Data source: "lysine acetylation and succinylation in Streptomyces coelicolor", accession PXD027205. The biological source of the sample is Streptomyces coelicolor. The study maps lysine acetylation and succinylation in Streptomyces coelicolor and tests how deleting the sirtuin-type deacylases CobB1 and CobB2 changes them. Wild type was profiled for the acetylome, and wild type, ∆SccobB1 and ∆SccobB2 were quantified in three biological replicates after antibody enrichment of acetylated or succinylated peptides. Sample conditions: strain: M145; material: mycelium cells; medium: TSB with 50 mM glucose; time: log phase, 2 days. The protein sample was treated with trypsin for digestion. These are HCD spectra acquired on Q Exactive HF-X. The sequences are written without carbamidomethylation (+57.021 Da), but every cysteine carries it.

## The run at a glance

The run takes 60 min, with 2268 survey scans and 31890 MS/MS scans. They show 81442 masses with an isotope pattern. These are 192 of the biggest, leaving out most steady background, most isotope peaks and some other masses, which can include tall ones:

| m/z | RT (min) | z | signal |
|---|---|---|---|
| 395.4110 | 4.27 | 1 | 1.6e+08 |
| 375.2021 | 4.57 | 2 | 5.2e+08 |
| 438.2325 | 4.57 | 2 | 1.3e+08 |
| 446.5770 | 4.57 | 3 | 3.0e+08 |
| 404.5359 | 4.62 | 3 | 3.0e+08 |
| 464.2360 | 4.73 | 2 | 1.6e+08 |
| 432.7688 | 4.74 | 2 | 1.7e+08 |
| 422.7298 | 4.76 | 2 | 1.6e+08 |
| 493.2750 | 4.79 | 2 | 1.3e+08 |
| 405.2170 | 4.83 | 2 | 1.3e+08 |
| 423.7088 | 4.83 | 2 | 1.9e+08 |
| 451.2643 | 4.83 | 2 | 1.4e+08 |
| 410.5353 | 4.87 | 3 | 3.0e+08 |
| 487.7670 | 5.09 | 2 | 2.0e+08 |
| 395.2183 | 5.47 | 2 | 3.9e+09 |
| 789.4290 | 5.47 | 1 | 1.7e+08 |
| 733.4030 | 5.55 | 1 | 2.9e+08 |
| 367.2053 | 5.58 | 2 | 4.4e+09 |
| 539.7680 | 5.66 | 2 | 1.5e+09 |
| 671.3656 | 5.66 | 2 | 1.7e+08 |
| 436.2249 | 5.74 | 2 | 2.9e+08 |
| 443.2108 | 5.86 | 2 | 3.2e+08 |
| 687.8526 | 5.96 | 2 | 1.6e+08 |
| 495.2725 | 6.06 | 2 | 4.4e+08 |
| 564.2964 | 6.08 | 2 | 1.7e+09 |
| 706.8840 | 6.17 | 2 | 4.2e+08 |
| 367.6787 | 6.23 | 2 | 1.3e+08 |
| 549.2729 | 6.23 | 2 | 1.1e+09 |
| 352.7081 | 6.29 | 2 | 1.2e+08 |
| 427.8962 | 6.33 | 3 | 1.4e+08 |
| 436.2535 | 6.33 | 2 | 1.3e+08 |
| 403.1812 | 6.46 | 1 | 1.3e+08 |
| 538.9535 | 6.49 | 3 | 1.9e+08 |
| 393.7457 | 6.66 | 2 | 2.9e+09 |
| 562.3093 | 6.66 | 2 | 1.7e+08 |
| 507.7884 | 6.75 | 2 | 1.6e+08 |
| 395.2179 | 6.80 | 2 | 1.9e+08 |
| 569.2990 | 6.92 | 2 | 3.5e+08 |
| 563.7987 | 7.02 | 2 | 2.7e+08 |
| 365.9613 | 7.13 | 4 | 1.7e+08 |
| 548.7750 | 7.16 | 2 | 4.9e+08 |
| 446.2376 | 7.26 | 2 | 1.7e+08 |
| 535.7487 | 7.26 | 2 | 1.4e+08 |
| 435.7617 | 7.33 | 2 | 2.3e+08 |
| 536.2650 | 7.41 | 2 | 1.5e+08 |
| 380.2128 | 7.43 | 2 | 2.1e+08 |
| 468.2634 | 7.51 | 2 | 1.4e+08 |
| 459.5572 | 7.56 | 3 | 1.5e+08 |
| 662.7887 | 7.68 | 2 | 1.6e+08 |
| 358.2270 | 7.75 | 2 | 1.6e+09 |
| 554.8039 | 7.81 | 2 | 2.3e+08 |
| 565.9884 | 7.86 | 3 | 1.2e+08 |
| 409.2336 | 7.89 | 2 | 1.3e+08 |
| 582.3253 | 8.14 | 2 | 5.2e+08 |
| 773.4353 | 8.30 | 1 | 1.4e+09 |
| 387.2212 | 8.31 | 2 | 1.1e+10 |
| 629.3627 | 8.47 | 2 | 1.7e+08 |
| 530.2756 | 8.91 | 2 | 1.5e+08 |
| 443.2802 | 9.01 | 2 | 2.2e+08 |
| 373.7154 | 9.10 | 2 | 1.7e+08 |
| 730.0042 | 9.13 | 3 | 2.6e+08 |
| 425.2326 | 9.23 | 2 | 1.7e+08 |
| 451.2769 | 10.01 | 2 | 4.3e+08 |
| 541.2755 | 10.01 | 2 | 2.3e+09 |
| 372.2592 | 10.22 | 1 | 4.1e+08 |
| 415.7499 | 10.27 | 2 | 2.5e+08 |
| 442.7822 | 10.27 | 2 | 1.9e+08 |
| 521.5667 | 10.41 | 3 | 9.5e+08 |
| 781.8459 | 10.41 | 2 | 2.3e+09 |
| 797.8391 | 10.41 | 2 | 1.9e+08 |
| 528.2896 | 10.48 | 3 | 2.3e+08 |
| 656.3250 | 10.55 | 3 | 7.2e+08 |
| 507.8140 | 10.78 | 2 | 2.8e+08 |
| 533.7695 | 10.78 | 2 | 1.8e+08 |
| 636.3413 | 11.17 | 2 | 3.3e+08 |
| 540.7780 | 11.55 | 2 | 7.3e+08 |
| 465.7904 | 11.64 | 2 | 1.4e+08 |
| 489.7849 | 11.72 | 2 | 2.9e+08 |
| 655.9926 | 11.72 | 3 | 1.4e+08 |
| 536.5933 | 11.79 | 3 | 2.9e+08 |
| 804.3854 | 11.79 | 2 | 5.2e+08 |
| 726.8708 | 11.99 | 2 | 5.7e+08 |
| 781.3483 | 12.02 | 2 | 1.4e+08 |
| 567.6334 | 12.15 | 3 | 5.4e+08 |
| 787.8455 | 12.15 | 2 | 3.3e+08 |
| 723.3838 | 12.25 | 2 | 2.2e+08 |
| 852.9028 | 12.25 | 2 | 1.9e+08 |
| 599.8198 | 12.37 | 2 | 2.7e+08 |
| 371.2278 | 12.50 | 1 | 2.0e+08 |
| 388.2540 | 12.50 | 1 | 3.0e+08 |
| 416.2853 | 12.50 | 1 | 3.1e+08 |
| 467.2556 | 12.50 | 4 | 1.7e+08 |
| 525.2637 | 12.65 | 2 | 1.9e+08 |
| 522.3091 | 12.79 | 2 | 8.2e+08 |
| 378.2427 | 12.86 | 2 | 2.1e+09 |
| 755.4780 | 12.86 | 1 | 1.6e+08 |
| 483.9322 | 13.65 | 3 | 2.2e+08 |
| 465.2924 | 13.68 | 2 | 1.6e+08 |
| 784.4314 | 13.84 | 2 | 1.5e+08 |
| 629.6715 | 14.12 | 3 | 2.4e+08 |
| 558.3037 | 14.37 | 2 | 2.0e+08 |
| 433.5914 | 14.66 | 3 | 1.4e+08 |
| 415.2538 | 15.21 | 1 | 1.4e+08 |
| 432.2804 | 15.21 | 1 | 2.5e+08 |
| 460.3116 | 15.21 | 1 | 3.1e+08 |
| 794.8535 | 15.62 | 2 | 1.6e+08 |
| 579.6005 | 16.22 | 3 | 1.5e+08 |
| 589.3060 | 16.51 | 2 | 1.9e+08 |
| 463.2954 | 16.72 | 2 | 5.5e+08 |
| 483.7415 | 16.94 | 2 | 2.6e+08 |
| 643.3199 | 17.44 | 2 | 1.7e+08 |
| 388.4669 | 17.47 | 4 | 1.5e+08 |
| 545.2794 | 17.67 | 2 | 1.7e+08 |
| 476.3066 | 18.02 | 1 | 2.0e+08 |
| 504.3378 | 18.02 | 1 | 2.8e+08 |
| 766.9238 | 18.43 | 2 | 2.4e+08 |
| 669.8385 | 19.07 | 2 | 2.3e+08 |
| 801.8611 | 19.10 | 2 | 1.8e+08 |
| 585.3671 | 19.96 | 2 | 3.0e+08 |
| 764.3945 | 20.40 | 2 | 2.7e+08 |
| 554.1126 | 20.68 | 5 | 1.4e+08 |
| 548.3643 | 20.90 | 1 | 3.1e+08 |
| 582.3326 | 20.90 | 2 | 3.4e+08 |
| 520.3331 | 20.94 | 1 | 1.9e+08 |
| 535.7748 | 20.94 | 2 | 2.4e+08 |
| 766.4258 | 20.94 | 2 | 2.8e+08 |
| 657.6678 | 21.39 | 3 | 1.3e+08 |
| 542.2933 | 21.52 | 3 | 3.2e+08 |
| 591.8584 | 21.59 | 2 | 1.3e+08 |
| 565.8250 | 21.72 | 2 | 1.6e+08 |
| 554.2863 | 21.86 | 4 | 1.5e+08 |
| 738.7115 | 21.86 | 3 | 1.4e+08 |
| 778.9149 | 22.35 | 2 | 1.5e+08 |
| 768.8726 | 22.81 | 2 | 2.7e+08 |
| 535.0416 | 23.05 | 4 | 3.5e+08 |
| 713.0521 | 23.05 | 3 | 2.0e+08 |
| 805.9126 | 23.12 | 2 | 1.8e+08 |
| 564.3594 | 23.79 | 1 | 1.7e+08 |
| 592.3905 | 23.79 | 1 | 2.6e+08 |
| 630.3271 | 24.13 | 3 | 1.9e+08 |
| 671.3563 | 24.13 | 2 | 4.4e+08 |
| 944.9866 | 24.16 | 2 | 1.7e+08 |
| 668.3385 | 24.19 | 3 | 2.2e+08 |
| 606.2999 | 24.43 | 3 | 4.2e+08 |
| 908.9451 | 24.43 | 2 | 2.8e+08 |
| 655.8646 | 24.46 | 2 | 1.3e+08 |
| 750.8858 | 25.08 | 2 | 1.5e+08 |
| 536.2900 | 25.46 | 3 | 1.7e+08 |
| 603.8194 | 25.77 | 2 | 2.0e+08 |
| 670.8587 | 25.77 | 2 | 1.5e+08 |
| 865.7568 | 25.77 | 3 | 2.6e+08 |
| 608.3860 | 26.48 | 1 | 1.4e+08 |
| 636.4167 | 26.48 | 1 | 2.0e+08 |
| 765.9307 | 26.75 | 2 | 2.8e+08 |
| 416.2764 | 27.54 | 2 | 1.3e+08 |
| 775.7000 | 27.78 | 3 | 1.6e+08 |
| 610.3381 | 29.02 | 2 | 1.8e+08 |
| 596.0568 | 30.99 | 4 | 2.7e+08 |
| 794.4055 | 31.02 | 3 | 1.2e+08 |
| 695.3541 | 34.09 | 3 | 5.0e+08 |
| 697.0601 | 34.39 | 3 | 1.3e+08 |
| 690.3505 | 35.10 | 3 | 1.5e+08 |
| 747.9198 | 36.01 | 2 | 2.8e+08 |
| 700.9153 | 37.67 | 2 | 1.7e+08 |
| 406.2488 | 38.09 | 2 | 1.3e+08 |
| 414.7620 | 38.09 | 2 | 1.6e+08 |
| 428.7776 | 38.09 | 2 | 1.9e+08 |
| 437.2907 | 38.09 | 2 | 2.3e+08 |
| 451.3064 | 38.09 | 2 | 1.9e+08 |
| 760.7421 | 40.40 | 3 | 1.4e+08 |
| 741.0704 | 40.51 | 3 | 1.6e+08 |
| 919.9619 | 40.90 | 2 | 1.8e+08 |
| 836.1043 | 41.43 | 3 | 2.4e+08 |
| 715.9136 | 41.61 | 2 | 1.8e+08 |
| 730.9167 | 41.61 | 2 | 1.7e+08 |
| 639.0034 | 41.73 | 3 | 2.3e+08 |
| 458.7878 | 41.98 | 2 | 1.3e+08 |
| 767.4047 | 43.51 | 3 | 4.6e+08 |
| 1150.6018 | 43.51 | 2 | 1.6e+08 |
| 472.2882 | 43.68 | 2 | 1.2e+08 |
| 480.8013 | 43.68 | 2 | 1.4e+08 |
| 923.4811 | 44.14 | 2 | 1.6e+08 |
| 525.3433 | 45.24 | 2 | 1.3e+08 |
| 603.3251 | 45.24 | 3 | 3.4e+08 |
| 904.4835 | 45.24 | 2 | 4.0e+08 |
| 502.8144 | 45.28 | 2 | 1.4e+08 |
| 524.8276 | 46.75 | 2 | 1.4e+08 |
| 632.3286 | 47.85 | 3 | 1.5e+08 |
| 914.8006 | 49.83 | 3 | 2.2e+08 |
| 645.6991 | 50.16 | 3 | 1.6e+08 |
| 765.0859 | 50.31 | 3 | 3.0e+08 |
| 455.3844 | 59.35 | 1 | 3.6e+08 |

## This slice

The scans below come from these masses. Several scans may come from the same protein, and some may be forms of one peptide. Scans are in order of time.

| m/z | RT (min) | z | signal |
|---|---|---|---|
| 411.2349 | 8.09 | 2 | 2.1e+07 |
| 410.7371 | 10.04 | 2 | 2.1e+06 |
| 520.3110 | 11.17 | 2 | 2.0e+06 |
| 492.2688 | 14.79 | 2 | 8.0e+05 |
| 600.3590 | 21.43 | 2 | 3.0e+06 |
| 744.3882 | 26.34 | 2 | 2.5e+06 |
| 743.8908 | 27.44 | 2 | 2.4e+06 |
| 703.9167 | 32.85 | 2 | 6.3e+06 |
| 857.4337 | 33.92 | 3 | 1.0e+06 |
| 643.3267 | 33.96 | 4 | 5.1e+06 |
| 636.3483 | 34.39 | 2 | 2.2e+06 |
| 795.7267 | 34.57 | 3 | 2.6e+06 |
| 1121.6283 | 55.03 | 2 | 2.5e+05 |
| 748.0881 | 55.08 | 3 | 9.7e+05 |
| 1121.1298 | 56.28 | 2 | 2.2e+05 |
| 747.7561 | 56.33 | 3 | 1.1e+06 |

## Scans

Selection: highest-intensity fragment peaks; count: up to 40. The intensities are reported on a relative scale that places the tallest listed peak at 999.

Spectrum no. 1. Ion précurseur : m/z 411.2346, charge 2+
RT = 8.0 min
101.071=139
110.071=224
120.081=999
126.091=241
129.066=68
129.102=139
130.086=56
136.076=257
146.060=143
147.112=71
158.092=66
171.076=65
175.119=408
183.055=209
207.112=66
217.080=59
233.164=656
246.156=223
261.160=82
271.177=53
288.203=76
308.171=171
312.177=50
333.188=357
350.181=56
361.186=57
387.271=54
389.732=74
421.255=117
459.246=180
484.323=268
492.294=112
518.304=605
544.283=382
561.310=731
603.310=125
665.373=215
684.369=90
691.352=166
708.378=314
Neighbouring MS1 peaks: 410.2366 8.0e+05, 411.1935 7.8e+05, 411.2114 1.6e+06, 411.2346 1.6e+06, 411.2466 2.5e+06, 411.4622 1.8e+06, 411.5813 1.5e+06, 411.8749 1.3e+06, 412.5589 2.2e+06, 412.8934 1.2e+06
Candidates, best first:
  LFGK(carb)SAR (prob. 85%)
  none of these (prob. 15%)
From: FHA domain-containing protein (SCO1384, Q9KZP8)
Assigned peaks: 120.081 -> Imm-F; 158.092 -> y1-17; 175.119 -> y1; 233.164 -> a2; 246.156 -> y2; 261.160 -> b2; 333.188 -> y3; 544.283 -> y5-17; 561.310 -> y5; 691.352 -> y6-17; 708.378 -> y6

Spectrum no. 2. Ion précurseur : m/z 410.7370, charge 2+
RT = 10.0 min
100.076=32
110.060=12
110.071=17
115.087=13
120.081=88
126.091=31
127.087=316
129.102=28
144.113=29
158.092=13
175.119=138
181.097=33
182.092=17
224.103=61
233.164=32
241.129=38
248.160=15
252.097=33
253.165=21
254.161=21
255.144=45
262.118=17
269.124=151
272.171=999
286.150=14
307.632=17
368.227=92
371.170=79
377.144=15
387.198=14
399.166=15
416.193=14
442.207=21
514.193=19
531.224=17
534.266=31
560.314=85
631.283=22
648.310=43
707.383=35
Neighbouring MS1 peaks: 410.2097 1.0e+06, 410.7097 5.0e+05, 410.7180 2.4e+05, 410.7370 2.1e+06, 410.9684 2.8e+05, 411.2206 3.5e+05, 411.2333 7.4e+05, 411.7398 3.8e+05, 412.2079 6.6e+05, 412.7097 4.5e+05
Relative to scan 1, the neutral mass is about 1.00 Da lighter. The peaks in common include that scan's y1. Shifted by that mass: that scan's y5 to 560.314, y6 to 707.383.
Candidates, best first:
  LFGK(ac)SAR (prob. 65%)
  none of these (prob. 35%)
From: FHA domain-containing protein (SCO1384, Q9KZP8), if the peptide is right
Assigned peaks: 120.081 -> Imm-F; 126.091 -> Imm-K(ac)-17; 158.092 -> y1-17; 175.119 -> y1; 233.164 -> a2; 560.314 -> y5; 707.383 -> y6

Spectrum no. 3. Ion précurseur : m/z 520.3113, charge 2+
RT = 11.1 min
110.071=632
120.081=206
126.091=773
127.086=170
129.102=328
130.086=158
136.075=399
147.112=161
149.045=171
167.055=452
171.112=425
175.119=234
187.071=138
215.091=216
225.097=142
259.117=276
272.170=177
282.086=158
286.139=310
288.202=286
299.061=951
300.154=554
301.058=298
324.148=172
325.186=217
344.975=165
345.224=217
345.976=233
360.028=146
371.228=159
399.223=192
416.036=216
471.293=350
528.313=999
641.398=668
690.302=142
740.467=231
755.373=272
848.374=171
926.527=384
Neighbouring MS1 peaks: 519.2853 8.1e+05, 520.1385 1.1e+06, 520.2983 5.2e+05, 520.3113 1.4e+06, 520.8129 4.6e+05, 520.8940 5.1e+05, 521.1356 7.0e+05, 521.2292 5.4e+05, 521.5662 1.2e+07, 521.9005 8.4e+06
Candidates, best first:
  IGEVIGPK(ac)GK (prob. 99%)
From: Polyribonucleotide nucleotidyltransferase (pnp, Q8CJQ6)
Assigned peaks: 126.091 -> Imm-K(ac)-17; 129.102 -> y1-18; 130.086 -> y1-17; 147.112 -> y1; 171.112 -> b2; 286.139 -> internal-GEV; 300.154 -> b3; 325.186 -> internal-GPK(ac); 371.228 -> a4; 399.223 -> b4; 471.293 -> y4; 528.313 -> y5; 641.398 -> y6; 740.467 -> y7; 926.527 -> y9

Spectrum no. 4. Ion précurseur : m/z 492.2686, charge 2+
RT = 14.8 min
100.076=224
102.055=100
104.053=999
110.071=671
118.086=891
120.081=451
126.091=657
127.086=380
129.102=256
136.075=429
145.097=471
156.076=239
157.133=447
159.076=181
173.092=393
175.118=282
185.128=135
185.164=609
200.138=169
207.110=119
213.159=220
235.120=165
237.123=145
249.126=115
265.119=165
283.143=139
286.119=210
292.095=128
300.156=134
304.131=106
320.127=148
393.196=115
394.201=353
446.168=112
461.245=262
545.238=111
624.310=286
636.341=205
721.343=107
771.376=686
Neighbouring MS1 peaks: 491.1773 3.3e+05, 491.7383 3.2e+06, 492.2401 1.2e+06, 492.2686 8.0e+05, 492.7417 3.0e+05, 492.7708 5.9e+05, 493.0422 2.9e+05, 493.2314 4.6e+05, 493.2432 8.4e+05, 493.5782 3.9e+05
Candidates, best first:
  LVFYASQR (prob. 80%)
  none of these (prob. 20%)
From: FHA domain-containing protein (SCO1384, Q9KZP8), if the peptide is right
Assigned peaks: 120.081 -> Imm-F; 136.075 -> Imm-Y; 175.118 -> y1; 185.164 -> a2; 213.159 -> b2; 461.245 -> y4; 624.310 -> y5; 771.376 -> y6

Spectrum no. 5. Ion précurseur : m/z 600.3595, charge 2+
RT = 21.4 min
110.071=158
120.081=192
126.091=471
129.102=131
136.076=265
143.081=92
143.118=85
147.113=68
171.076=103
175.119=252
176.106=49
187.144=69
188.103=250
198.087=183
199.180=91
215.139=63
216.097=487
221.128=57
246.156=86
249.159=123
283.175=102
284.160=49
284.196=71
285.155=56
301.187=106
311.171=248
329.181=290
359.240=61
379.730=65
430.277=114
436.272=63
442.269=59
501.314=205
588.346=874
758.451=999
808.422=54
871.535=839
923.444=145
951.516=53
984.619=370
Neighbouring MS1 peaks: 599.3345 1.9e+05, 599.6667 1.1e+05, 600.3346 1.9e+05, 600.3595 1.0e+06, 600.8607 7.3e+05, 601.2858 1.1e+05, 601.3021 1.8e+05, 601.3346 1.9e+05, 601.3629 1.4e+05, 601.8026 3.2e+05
Candidates, best first:
  NTLLK(ac)SAALAR (prob. 99%)
From: DNA replication and repair protein RecF (recF, P36176)
Assigned peaks: 126.091 -> Imm-K(ac)-17; 143.081 -> internal-AA; 143.118 -> Imm-K(ac); 175.119 -> y1; 187.144 -> internal-TL-28; 188.103 -> a2; 198.087 -> b2-18; 215.139 -> internal-TL; 216.097 -> b2; 246.156 -> y2; 284.196 -> internal-LK(ac); 301.187 -> a3; 311.171 -> b3-18; 329.181 -> b3; 359.240 -> y3; 379.730 -> y7^2+; 430.277 -> y4; 436.272 -> y8^2+; 442.269 -> b4; 501.314 -> y5; 588.346 -> y6; 758.451 -> y7; 871.535 -> y8; 984.619 -> y9

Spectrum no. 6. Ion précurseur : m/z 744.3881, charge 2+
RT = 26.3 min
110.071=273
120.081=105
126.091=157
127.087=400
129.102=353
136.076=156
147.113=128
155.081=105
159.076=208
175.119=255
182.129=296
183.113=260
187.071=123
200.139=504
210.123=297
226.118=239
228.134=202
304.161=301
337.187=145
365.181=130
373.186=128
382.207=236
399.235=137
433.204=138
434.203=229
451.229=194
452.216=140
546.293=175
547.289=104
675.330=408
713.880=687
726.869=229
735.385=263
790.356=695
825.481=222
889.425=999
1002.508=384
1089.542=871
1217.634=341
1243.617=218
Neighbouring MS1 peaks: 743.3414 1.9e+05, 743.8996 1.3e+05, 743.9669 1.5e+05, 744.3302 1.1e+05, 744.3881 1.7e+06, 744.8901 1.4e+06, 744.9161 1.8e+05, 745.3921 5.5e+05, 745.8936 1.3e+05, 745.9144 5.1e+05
Candidates, best first:
  QVK(carb)SIVDEIEER (prob. 90%)
From: Ribosomal silencing factor RsfS (rsfS, Q9RDK9)
Assigned peaks: 175.119 -> y1; 200.139 -> a2; 210.123 -> b2-18; 228.134 -> b2; 304.161 -> y2; 382.207 -> b3-17; 399.235 -> b3; 433.204 -> y3; 546.293 -> y4; 675.330 -> y5; 735.385 -> prec-18^2+; 790.356 -> y6; 889.425 -> y7; 1002.508 -> y8; 1089.542 -> y9; 1243.617 -> y10-17

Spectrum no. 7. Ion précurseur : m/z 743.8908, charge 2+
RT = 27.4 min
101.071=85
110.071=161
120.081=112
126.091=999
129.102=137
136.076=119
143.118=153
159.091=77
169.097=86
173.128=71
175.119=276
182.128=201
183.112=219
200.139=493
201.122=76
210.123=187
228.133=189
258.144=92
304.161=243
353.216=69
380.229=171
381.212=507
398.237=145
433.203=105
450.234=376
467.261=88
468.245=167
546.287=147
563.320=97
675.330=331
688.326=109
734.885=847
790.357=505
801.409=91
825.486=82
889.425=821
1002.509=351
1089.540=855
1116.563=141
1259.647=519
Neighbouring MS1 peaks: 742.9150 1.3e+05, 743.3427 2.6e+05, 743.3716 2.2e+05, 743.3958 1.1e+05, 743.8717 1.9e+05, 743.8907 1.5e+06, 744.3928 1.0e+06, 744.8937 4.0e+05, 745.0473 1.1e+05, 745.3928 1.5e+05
Relative to scan 6, this peptide measures about 0.99 Da lighter. The peaks in common include that scan's y2, y3, y4, y5, y6, y7, y8 and y9. Moved by the same mass: scan 6's b3 to 398.237.
Candidates, best first:
  QVK(ac)SIVDEIEER (prob. 99%)
From: Ribosomal silencing factor RsfS (rsfS, Q9RDK9)
Assigned peaks: 101.071 -> a1; 126.091 -> Imm-K(ac)-17; 143.118 -> Imm-K(ac); 173.128 -> internal-SI-28; 175.119 -> y1; 183.112 -> internal-SI-18; 200.139 -> a2; 201.122 -> internal-SI; 210.123 -> b2-18; 228.133 -> b2; 258.144 -> internal-K(ac)S; 304.161 -> y2; 380.229 -> b3-18; 381.212 -> b3-17; 398.237 -> b3; 433.203 -> y3; 467.261 -> b4-18; 468.245 -> b4-17; 546.287 -> y4; 675.330 -> y5; 734.885 -> prec-18^2+; 790.357 -> y6; 889.425 -> y7; 1002.509 -> y8; 1089.540 -> y9; 1259.647 -> y10

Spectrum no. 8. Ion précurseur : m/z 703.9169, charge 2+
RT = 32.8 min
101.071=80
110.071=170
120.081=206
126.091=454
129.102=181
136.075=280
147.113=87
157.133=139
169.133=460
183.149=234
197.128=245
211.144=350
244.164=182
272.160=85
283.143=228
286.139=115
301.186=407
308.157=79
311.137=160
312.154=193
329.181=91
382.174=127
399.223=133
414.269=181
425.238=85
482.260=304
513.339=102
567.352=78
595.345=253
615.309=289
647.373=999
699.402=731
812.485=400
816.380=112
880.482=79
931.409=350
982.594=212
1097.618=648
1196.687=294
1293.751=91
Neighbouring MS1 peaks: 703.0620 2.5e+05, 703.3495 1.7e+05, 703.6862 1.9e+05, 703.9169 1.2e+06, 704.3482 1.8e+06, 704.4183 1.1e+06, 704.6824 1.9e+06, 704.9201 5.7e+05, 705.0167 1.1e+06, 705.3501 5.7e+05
Candidates, best first:
  IPVDK(ac)IGEVIGPK (prob. 99%)
From: Polyribonucleotide nucleotidyltransferase (pnp, Q8CJQ6)
Assigned peaks: 126.091 -> Imm-K(ac)-17; 129.102 -> y1-18; 147.113 -> y1; 169.133 -> internal-PV-28; 183.149 -> a2; 197.128 -> internal-PV; 211.144 -> b2; 244.164 -> y2; 286.139 -> internal-DK(ac); 301.186 -> y3; 312.154 -> internal-PVD; 399.223 -> internal-DK(ac)I; 414.269 -> y4; 425.238 -> b4; 482.260 -> internal-PVDK(ac); 513.339 -> y5; 567.352 -> a5; 595.345 -> b5; 647.373 -> y12^2+; 699.402 -> y7; 812.485 -> y8; 982.594 -> y9; 1097.618 -> y10; 1196.687 -> y11; 1293.751 -> y12

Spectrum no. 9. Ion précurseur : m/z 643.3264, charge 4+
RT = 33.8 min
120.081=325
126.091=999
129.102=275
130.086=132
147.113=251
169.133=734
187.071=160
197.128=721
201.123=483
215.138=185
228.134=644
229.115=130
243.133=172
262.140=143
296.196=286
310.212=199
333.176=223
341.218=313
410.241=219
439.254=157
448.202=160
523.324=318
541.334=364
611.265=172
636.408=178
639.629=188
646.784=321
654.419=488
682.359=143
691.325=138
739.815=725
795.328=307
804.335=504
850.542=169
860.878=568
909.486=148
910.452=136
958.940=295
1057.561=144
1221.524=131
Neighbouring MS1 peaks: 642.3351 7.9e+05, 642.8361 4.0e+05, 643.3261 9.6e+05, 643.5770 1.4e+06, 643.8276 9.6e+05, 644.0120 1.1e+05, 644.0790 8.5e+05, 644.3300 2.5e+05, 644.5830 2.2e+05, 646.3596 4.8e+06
Candidates, best first:
  GK(ac)LSLIPVIEGEAGDDDKKDDADK (prob. 98%)
From: Polyribonucleotide nucleotidyltransferase (pnp, Q8CJQ6)
Assigned peaks: 126.091 -> Imm-K(ac)-17; 129.102 -> y1-18; 130.086 -> y1-17; 147.113 -> y1; 169.133 -> internal-PV-28; 187.071 -> internal-EG; 197.128 -> internal-PV; 201.123 -> internal-LS; 215.138 -> internal-IE-28; 228.134 -> b2; 243.133 -> internal-IE; 262.140 -> y2; 310.212 -> internal-IPV; 333.176 -> y3; 341.218 -> b3; 410.241 -> b4-18; 439.254 -> internal-PVIE; 448.202 -> y4; 523.324 -> b5-18; 541.334 -> b5; 611.265 -> y11^2+; 636.408 -> b6-18; 639.629 -> y18^3+; 646.784 -> y12^2+; 654.419 -> b6; 691.325 -> y6; 739.815 -> y14^2+; 795.328 -> y15-18^2+; 804.335 -> y15^2+; 850.542 -> b8; 860.878 -> y16^2+; 958.940 -> y18^2+; 1221.524 -> y11

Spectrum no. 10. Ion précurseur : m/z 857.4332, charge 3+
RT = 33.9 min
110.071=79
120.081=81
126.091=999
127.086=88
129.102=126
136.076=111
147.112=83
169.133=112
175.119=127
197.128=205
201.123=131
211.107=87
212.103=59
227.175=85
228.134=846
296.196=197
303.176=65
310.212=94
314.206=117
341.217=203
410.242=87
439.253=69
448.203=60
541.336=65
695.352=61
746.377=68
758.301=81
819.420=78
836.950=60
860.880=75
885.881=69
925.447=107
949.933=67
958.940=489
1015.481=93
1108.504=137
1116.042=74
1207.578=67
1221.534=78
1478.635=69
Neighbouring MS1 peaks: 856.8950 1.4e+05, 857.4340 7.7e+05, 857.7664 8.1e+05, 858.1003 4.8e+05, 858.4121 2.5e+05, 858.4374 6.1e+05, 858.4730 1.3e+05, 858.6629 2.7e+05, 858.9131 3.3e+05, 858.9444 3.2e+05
Same neutral mass as scan 9, in a different charge state and at about the same time. Recurring here: scan 9's b2, b3, b5, y1, y4, y11, y16^2+ and y18^2+.
Candidates, best first:
  GK(ac)LSLIPVIEGEAGDDDKKDDADK (prob. 90%)
From: Polyribonucleotide nucleotidyltransferase (pnp, Q8CJQ6)
Assigned peaks: 126.091 -> Imm-K(ac)-17; 129.102 -> y1-18; 147.112 -> y1; 169.133 -> internal-PV-28; 197.128 -> internal-PV; 201.123 -> internal-LS; 211.107 -> b2-17; 227.175 -> internal-LI; 228.134 -> b2; 296.196 -> internal-LSL-18; 310.212 -> internal-IPV; 314.206 -> internal-LSL; 341.217 -> b3; 410.242 -> b4-18; 439.253 -> internal-PVIE; 448.203 -> y4; 541.336 -> b5; 819.420 -> y7; 860.880 -> y16^2+; 949.933 -> y18-18^2+; 958.940 -> y18^2+; 1015.481 -> y19^2+; 1221.534 -> y11; 1478.635 -> y14

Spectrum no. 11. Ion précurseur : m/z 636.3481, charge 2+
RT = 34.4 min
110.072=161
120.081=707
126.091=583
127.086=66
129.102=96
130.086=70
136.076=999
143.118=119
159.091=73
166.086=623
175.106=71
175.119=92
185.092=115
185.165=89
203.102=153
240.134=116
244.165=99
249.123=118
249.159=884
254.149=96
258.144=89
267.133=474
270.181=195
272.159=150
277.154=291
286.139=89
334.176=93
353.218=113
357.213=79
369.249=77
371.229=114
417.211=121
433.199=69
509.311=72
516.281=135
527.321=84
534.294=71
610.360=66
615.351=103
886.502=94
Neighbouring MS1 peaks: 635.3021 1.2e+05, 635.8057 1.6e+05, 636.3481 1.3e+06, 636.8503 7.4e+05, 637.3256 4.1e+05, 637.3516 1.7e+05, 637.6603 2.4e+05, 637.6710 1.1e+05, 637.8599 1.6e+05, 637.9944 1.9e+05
Candidates, best first:
  YLGTVVK(ac)TTTF (prob. 99%)
From: Polyribonucleotide nucleotidyltransferase (pnp, Q8CJQ6)
Assigned peaks: 120.081 -> Imm-F; 126.091 -> Imm-K(ac)-17; 136.076 -> Imm-Y; 143.118 -> Imm-K(ac); 166.086 -> y1; 175.106 -> internal-TT-28; 185.092 -> internal-TT-18; 203.102 -> internal-TT; 240.134 -> internal-GTV-18; 244.165 -> internal-K(ac)T-28; 249.123 -> y2-18; 249.159 -> a2; 254.149 -> internal-K(ac)T-18; 258.144 -> internal-GTV; 267.133 -> y2; 270.181 -> internal-VK(ac); 272.159 -> internal-K(ac)T; 277.154 -> b2; 334.176 -> b3; 353.218 -> internal-VK(ac)T-18; 357.213 -> internal-GTVV; 369.249 -> internal-VVK(ac); 371.229 -> internal-VK(ac)T; 417.211 -> b4-18; 516.281 -> b5-18; 534.294 -> b5; 615.351 -> b6-18; 886.502 -> b8-18

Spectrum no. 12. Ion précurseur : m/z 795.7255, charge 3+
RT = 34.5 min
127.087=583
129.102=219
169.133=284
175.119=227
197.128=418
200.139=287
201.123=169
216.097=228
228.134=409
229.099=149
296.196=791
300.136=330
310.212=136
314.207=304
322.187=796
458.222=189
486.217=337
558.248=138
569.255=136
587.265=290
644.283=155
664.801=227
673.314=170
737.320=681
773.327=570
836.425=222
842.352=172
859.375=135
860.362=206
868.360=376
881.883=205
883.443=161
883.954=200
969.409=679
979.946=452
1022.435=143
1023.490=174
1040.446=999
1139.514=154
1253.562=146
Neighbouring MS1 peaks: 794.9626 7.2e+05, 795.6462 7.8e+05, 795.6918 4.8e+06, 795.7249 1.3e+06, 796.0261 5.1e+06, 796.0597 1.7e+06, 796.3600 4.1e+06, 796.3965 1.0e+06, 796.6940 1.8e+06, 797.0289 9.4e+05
Candidates, best first:
  LSLIPVIEGEAGDDDK(ac)KDDADK (prob. 40%)
  LSLIPVIEGEAGDDDKK(ac)DDADK (prob. 20%)
  none of these (prob. 40%)
From: Polyribonucleotide nucleotidyltransferase (pnp, Q8CJQ6), if the peptide is right
Assigned peaks (best match): 129.102 -> y1-18; 201.123 -> b2; 296.196 -> b3-18; 314.207 -> b3; 673.314 -> y6-18; 881.883 -> y16^2+; 979.946 -> y18^2+

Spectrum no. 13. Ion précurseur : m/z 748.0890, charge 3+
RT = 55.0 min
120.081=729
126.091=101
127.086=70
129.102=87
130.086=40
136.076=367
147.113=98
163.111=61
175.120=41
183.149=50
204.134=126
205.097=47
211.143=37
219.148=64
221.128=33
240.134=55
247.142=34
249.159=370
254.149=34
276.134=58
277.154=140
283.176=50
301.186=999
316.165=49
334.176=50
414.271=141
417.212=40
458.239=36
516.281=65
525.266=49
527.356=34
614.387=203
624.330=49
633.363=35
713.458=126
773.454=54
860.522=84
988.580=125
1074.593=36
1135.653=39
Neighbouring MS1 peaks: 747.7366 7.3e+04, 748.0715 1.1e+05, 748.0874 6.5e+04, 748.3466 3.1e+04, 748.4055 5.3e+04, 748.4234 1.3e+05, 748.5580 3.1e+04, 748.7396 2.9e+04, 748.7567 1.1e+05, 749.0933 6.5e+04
Candidates, best first:
  YLGTVVK(carb)TTTFGAFVSLLPGK (prob. 90%)
From: Polyribonucleotide nucleotidyltransferase (pnp, Q8CJQ6)
Assigned peaks: 120.081 -> Imm-F; 129.102 -> y1-18; 130.086 -> y1-17; 136.076 -> Imm-Y; 147.113 -> y1; 183.149 -> internal-LP-28; 204.134 -> y2; 205.097 -> internal-FG; 211.143 -> internal-LP; 219.148 -> internal-FV-28; 247.142 -> internal-FV; 249.159 -> a2; 276.134 -> internal-FGA; 277.154 -> b2; 283.176 -> y3-18; 301.186 -> y3; 316.165 -> b3-18; 334.176 -> b3; 414.271 -> y4; 417.212 -> b4-18; 516.281 -> b5-18; 527.356 -> y5; 614.387 -> y6; 633.363 -> b6; 713.458 -> y7; 860.522 -> y8; 988.580 -> y10; 1135.653 -> y11

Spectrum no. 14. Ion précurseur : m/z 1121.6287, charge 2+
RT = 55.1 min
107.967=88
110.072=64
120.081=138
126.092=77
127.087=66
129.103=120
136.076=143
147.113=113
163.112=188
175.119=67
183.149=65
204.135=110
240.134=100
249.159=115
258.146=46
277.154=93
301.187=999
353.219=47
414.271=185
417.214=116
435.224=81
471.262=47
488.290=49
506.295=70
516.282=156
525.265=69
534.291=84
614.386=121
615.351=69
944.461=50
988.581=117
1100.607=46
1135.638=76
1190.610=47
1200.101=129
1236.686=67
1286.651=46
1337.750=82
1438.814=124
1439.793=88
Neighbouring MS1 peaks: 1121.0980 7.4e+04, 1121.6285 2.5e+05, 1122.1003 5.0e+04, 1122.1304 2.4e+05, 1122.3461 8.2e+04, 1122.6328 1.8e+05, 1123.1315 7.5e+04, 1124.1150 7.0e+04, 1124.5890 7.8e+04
Candidates, best first:
  YLGTVVK(ac)TTTFGAFVSLLPGK at M+1 (prob. 99%)
From: Polyribonucleotide nucleotidyltransferase (pnp, Q8CJQ6)
Assigned peaks: 120.081 -> Imm-F; 126.092 -> Imm-K(ac)-17; 129.103 -> y1-18; 136.076 -> Imm-Y; 147.113 -> y1; 204.135 -> y2; 240.134 -> internal-GTV-18; 249.159 -> a2; 258.146 -> internal-GTV; 277.154 -> b2; 301.187 -> y3; 414.271 -> y4; 417.214 -> b4-18; 435.224 -> b4; 506.295 -> a5; 516.282 -> b5-18; 534.291 -> b5; 614.386 -> y6; 615.351 -> b6-18; 988.581 -> y10; 1135.638 -> y11; 1236.686 -> y12; 1337.750 -> y13

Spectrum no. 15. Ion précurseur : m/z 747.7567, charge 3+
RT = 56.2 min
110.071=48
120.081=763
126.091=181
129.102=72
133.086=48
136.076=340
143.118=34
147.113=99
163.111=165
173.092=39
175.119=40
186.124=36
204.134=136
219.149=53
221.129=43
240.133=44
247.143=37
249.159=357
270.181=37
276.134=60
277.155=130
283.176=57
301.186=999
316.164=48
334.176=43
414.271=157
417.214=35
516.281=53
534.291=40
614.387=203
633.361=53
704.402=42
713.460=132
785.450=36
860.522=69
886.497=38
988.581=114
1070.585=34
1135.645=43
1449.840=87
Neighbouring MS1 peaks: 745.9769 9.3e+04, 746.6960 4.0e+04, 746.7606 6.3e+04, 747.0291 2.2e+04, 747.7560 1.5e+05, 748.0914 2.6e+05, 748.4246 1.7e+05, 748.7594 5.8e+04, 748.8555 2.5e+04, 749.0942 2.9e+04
Compared with scan 11, this peptide measures about 969.57 Da heavier. Shared peaks include that scan's b2, b3 and b5. Shifted by that mass: scan 11's y1 to 1135.645 (y11 here).
Candidates, best first:
  YLGTVVK(ac)TTTFGAFVSLLPGK (prob. 99%)
From: Polyribonucleotide nucleotidyltransferase (pnp, Q8CJQ6)
Assigned peaks: 120.081 -> Imm-F; 126.091 -> Imm-K(ac)-17; 129.102 -> y1-18; 136.076 -> Imm-Y; 143.118 -> Imm-K(ac); 147.113 -> y1; 186.124 -> y2-18; 204.134 -> y2; 219.149 -> internal-FV-28; 247.143 -> internal-FV; 249.159 -> a2; 270.181 -> internal-VK(ac); 276.134 -> internal-FGA; 277.155 -> b2; 283.176 -> y3-18; 301.186 -> y3; 316.164 -> b3-18; 334.176 -> b3; 414.271 -> y4; 417.214 -> b4-18; 516.281 -> b5-18; 534.291 -> b5; 614.387 -> y6; 633.361 -> b6; 713.460 -> y7; 785.450 -> b7-18; 860.522 -> y8; 886.497 -> b8-18; 988.581 -> y10; 1135.645 -> y11

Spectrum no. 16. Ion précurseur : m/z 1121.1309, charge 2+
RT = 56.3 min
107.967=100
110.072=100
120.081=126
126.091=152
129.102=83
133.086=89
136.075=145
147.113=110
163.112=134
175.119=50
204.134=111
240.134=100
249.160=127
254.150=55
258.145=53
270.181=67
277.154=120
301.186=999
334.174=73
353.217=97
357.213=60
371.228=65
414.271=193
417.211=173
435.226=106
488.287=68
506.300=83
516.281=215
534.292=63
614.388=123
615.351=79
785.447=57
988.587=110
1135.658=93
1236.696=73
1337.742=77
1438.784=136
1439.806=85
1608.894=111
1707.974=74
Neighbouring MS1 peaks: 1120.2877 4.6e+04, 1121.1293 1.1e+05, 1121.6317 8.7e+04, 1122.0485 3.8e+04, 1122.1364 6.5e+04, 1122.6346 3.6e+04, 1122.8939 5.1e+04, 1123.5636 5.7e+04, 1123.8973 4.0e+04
Same neutral mass as scan 15, at another charge and at about the same time. The peaks in common include scan 15's b5, y1, y2, y3, y4, y6, y10 and y11.
Candidates, best first:
  YLGTVVK(ac)TTTFGAFVSLLPGK (prob. 99%)
From: Polyribonucleotide nucleotidyltransferase (pnp, Q8CJQ6)
Assigned peaks: 120.081 -> Imm-F; 126.091 -> Imm-K(ac)-17; 129.102 -> y1-18; 136.075 -> Imm-Y; 147.113 -> y1; 204.134 -> y2; 240.134 -> internal-GTV-18; 249.160 -> a2; 258.145 -> internal-GTV; 270.181 -> internal-VK(ac); 277.154 -> b2; 301.186 -> y3; 334.174 -> b3; 353.217 -> internal-VK(ac)T-18; 357.213 -> internal-GTVV; 371.228 -> internal-VK(ac)T; 414.271 -> y4; 417.211 -> b4-18; 435.226 -> b4; 506.300 -> a5; 516.281 -> b5-18; 534.292 -> b5; 614.388 -> y6; 615.351 -> b6-18; 785.447 -> b7-18; 988.587 -> y10; 1135.658 -> y11; 1236.696 -> y12; 1337.742 -> y13; 1438.784 -> y14; 1608.894 -> y15; 1707.974 -> y16

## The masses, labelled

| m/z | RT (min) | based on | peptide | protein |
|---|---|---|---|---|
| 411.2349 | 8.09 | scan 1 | LFGK(carb)SAR | FHA domain-containing protein (Q9KZP8) |
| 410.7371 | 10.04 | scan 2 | LFGK(ac)SAR (uncertain) | FHA domain-containing protein (Q9KZP8), if the peptide is right |
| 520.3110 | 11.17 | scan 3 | IGEVIGPK(ac)GK | pnp |
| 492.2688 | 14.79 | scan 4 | LVFYASQR (uncertain) | FHA domain-containing protein (Q9KZP8), if the peptide is right |
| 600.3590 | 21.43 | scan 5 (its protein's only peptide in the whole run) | NTLLK(ac)SAALAR | recF (rests on one peptide) |
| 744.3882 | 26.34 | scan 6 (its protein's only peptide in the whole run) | QVK(carb)SIVDEIEER | rsfS (rests on one peptide) |
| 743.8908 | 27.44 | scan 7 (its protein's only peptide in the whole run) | QVK(ac)SIVDEIEER | rsfS (rests on one peptide) |
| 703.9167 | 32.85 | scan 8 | IPVDK(ac)IGEVIGPK | pnp |
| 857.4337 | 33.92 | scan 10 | GK(ac)LSLIPVIEGEAGDDDKKDDADK | pnp |
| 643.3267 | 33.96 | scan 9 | GK(ac)LSLIPVIEGEAGDDDKKDDADK | pnp |
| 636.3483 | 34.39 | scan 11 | YLGTVVK(ac)TTTF | pnp |
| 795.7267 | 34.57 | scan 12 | LSLIPVIEGEAGDDDK(ac)KDDADK (only a guess) | pnp, if the peptide is right |
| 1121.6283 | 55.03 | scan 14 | YLGTVVK(ac)TTTFGAFVSLLPGK at M+1 | pnp |
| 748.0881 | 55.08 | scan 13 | YLGTVVK(carb)TTTFGAFVSLLPGK | pnp |
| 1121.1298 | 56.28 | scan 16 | YLGTVVK(ac)TTTFGAFVSLLPGK | pnp |
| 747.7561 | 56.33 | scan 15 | YLGTVVK(ac)TTTFGAFVSLLPGK | pnp |

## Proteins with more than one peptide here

- Scans 3, 8, 9, 10, 11, 13, 14, 15 and 16: 5 peptides of Polyribonucleotide nucleotidyltransferase (pnp, Q8CJQ6). These scans cover residues 587-601, 654-674 and 716-739 of its 739 residues. Scan 12 may belong here too.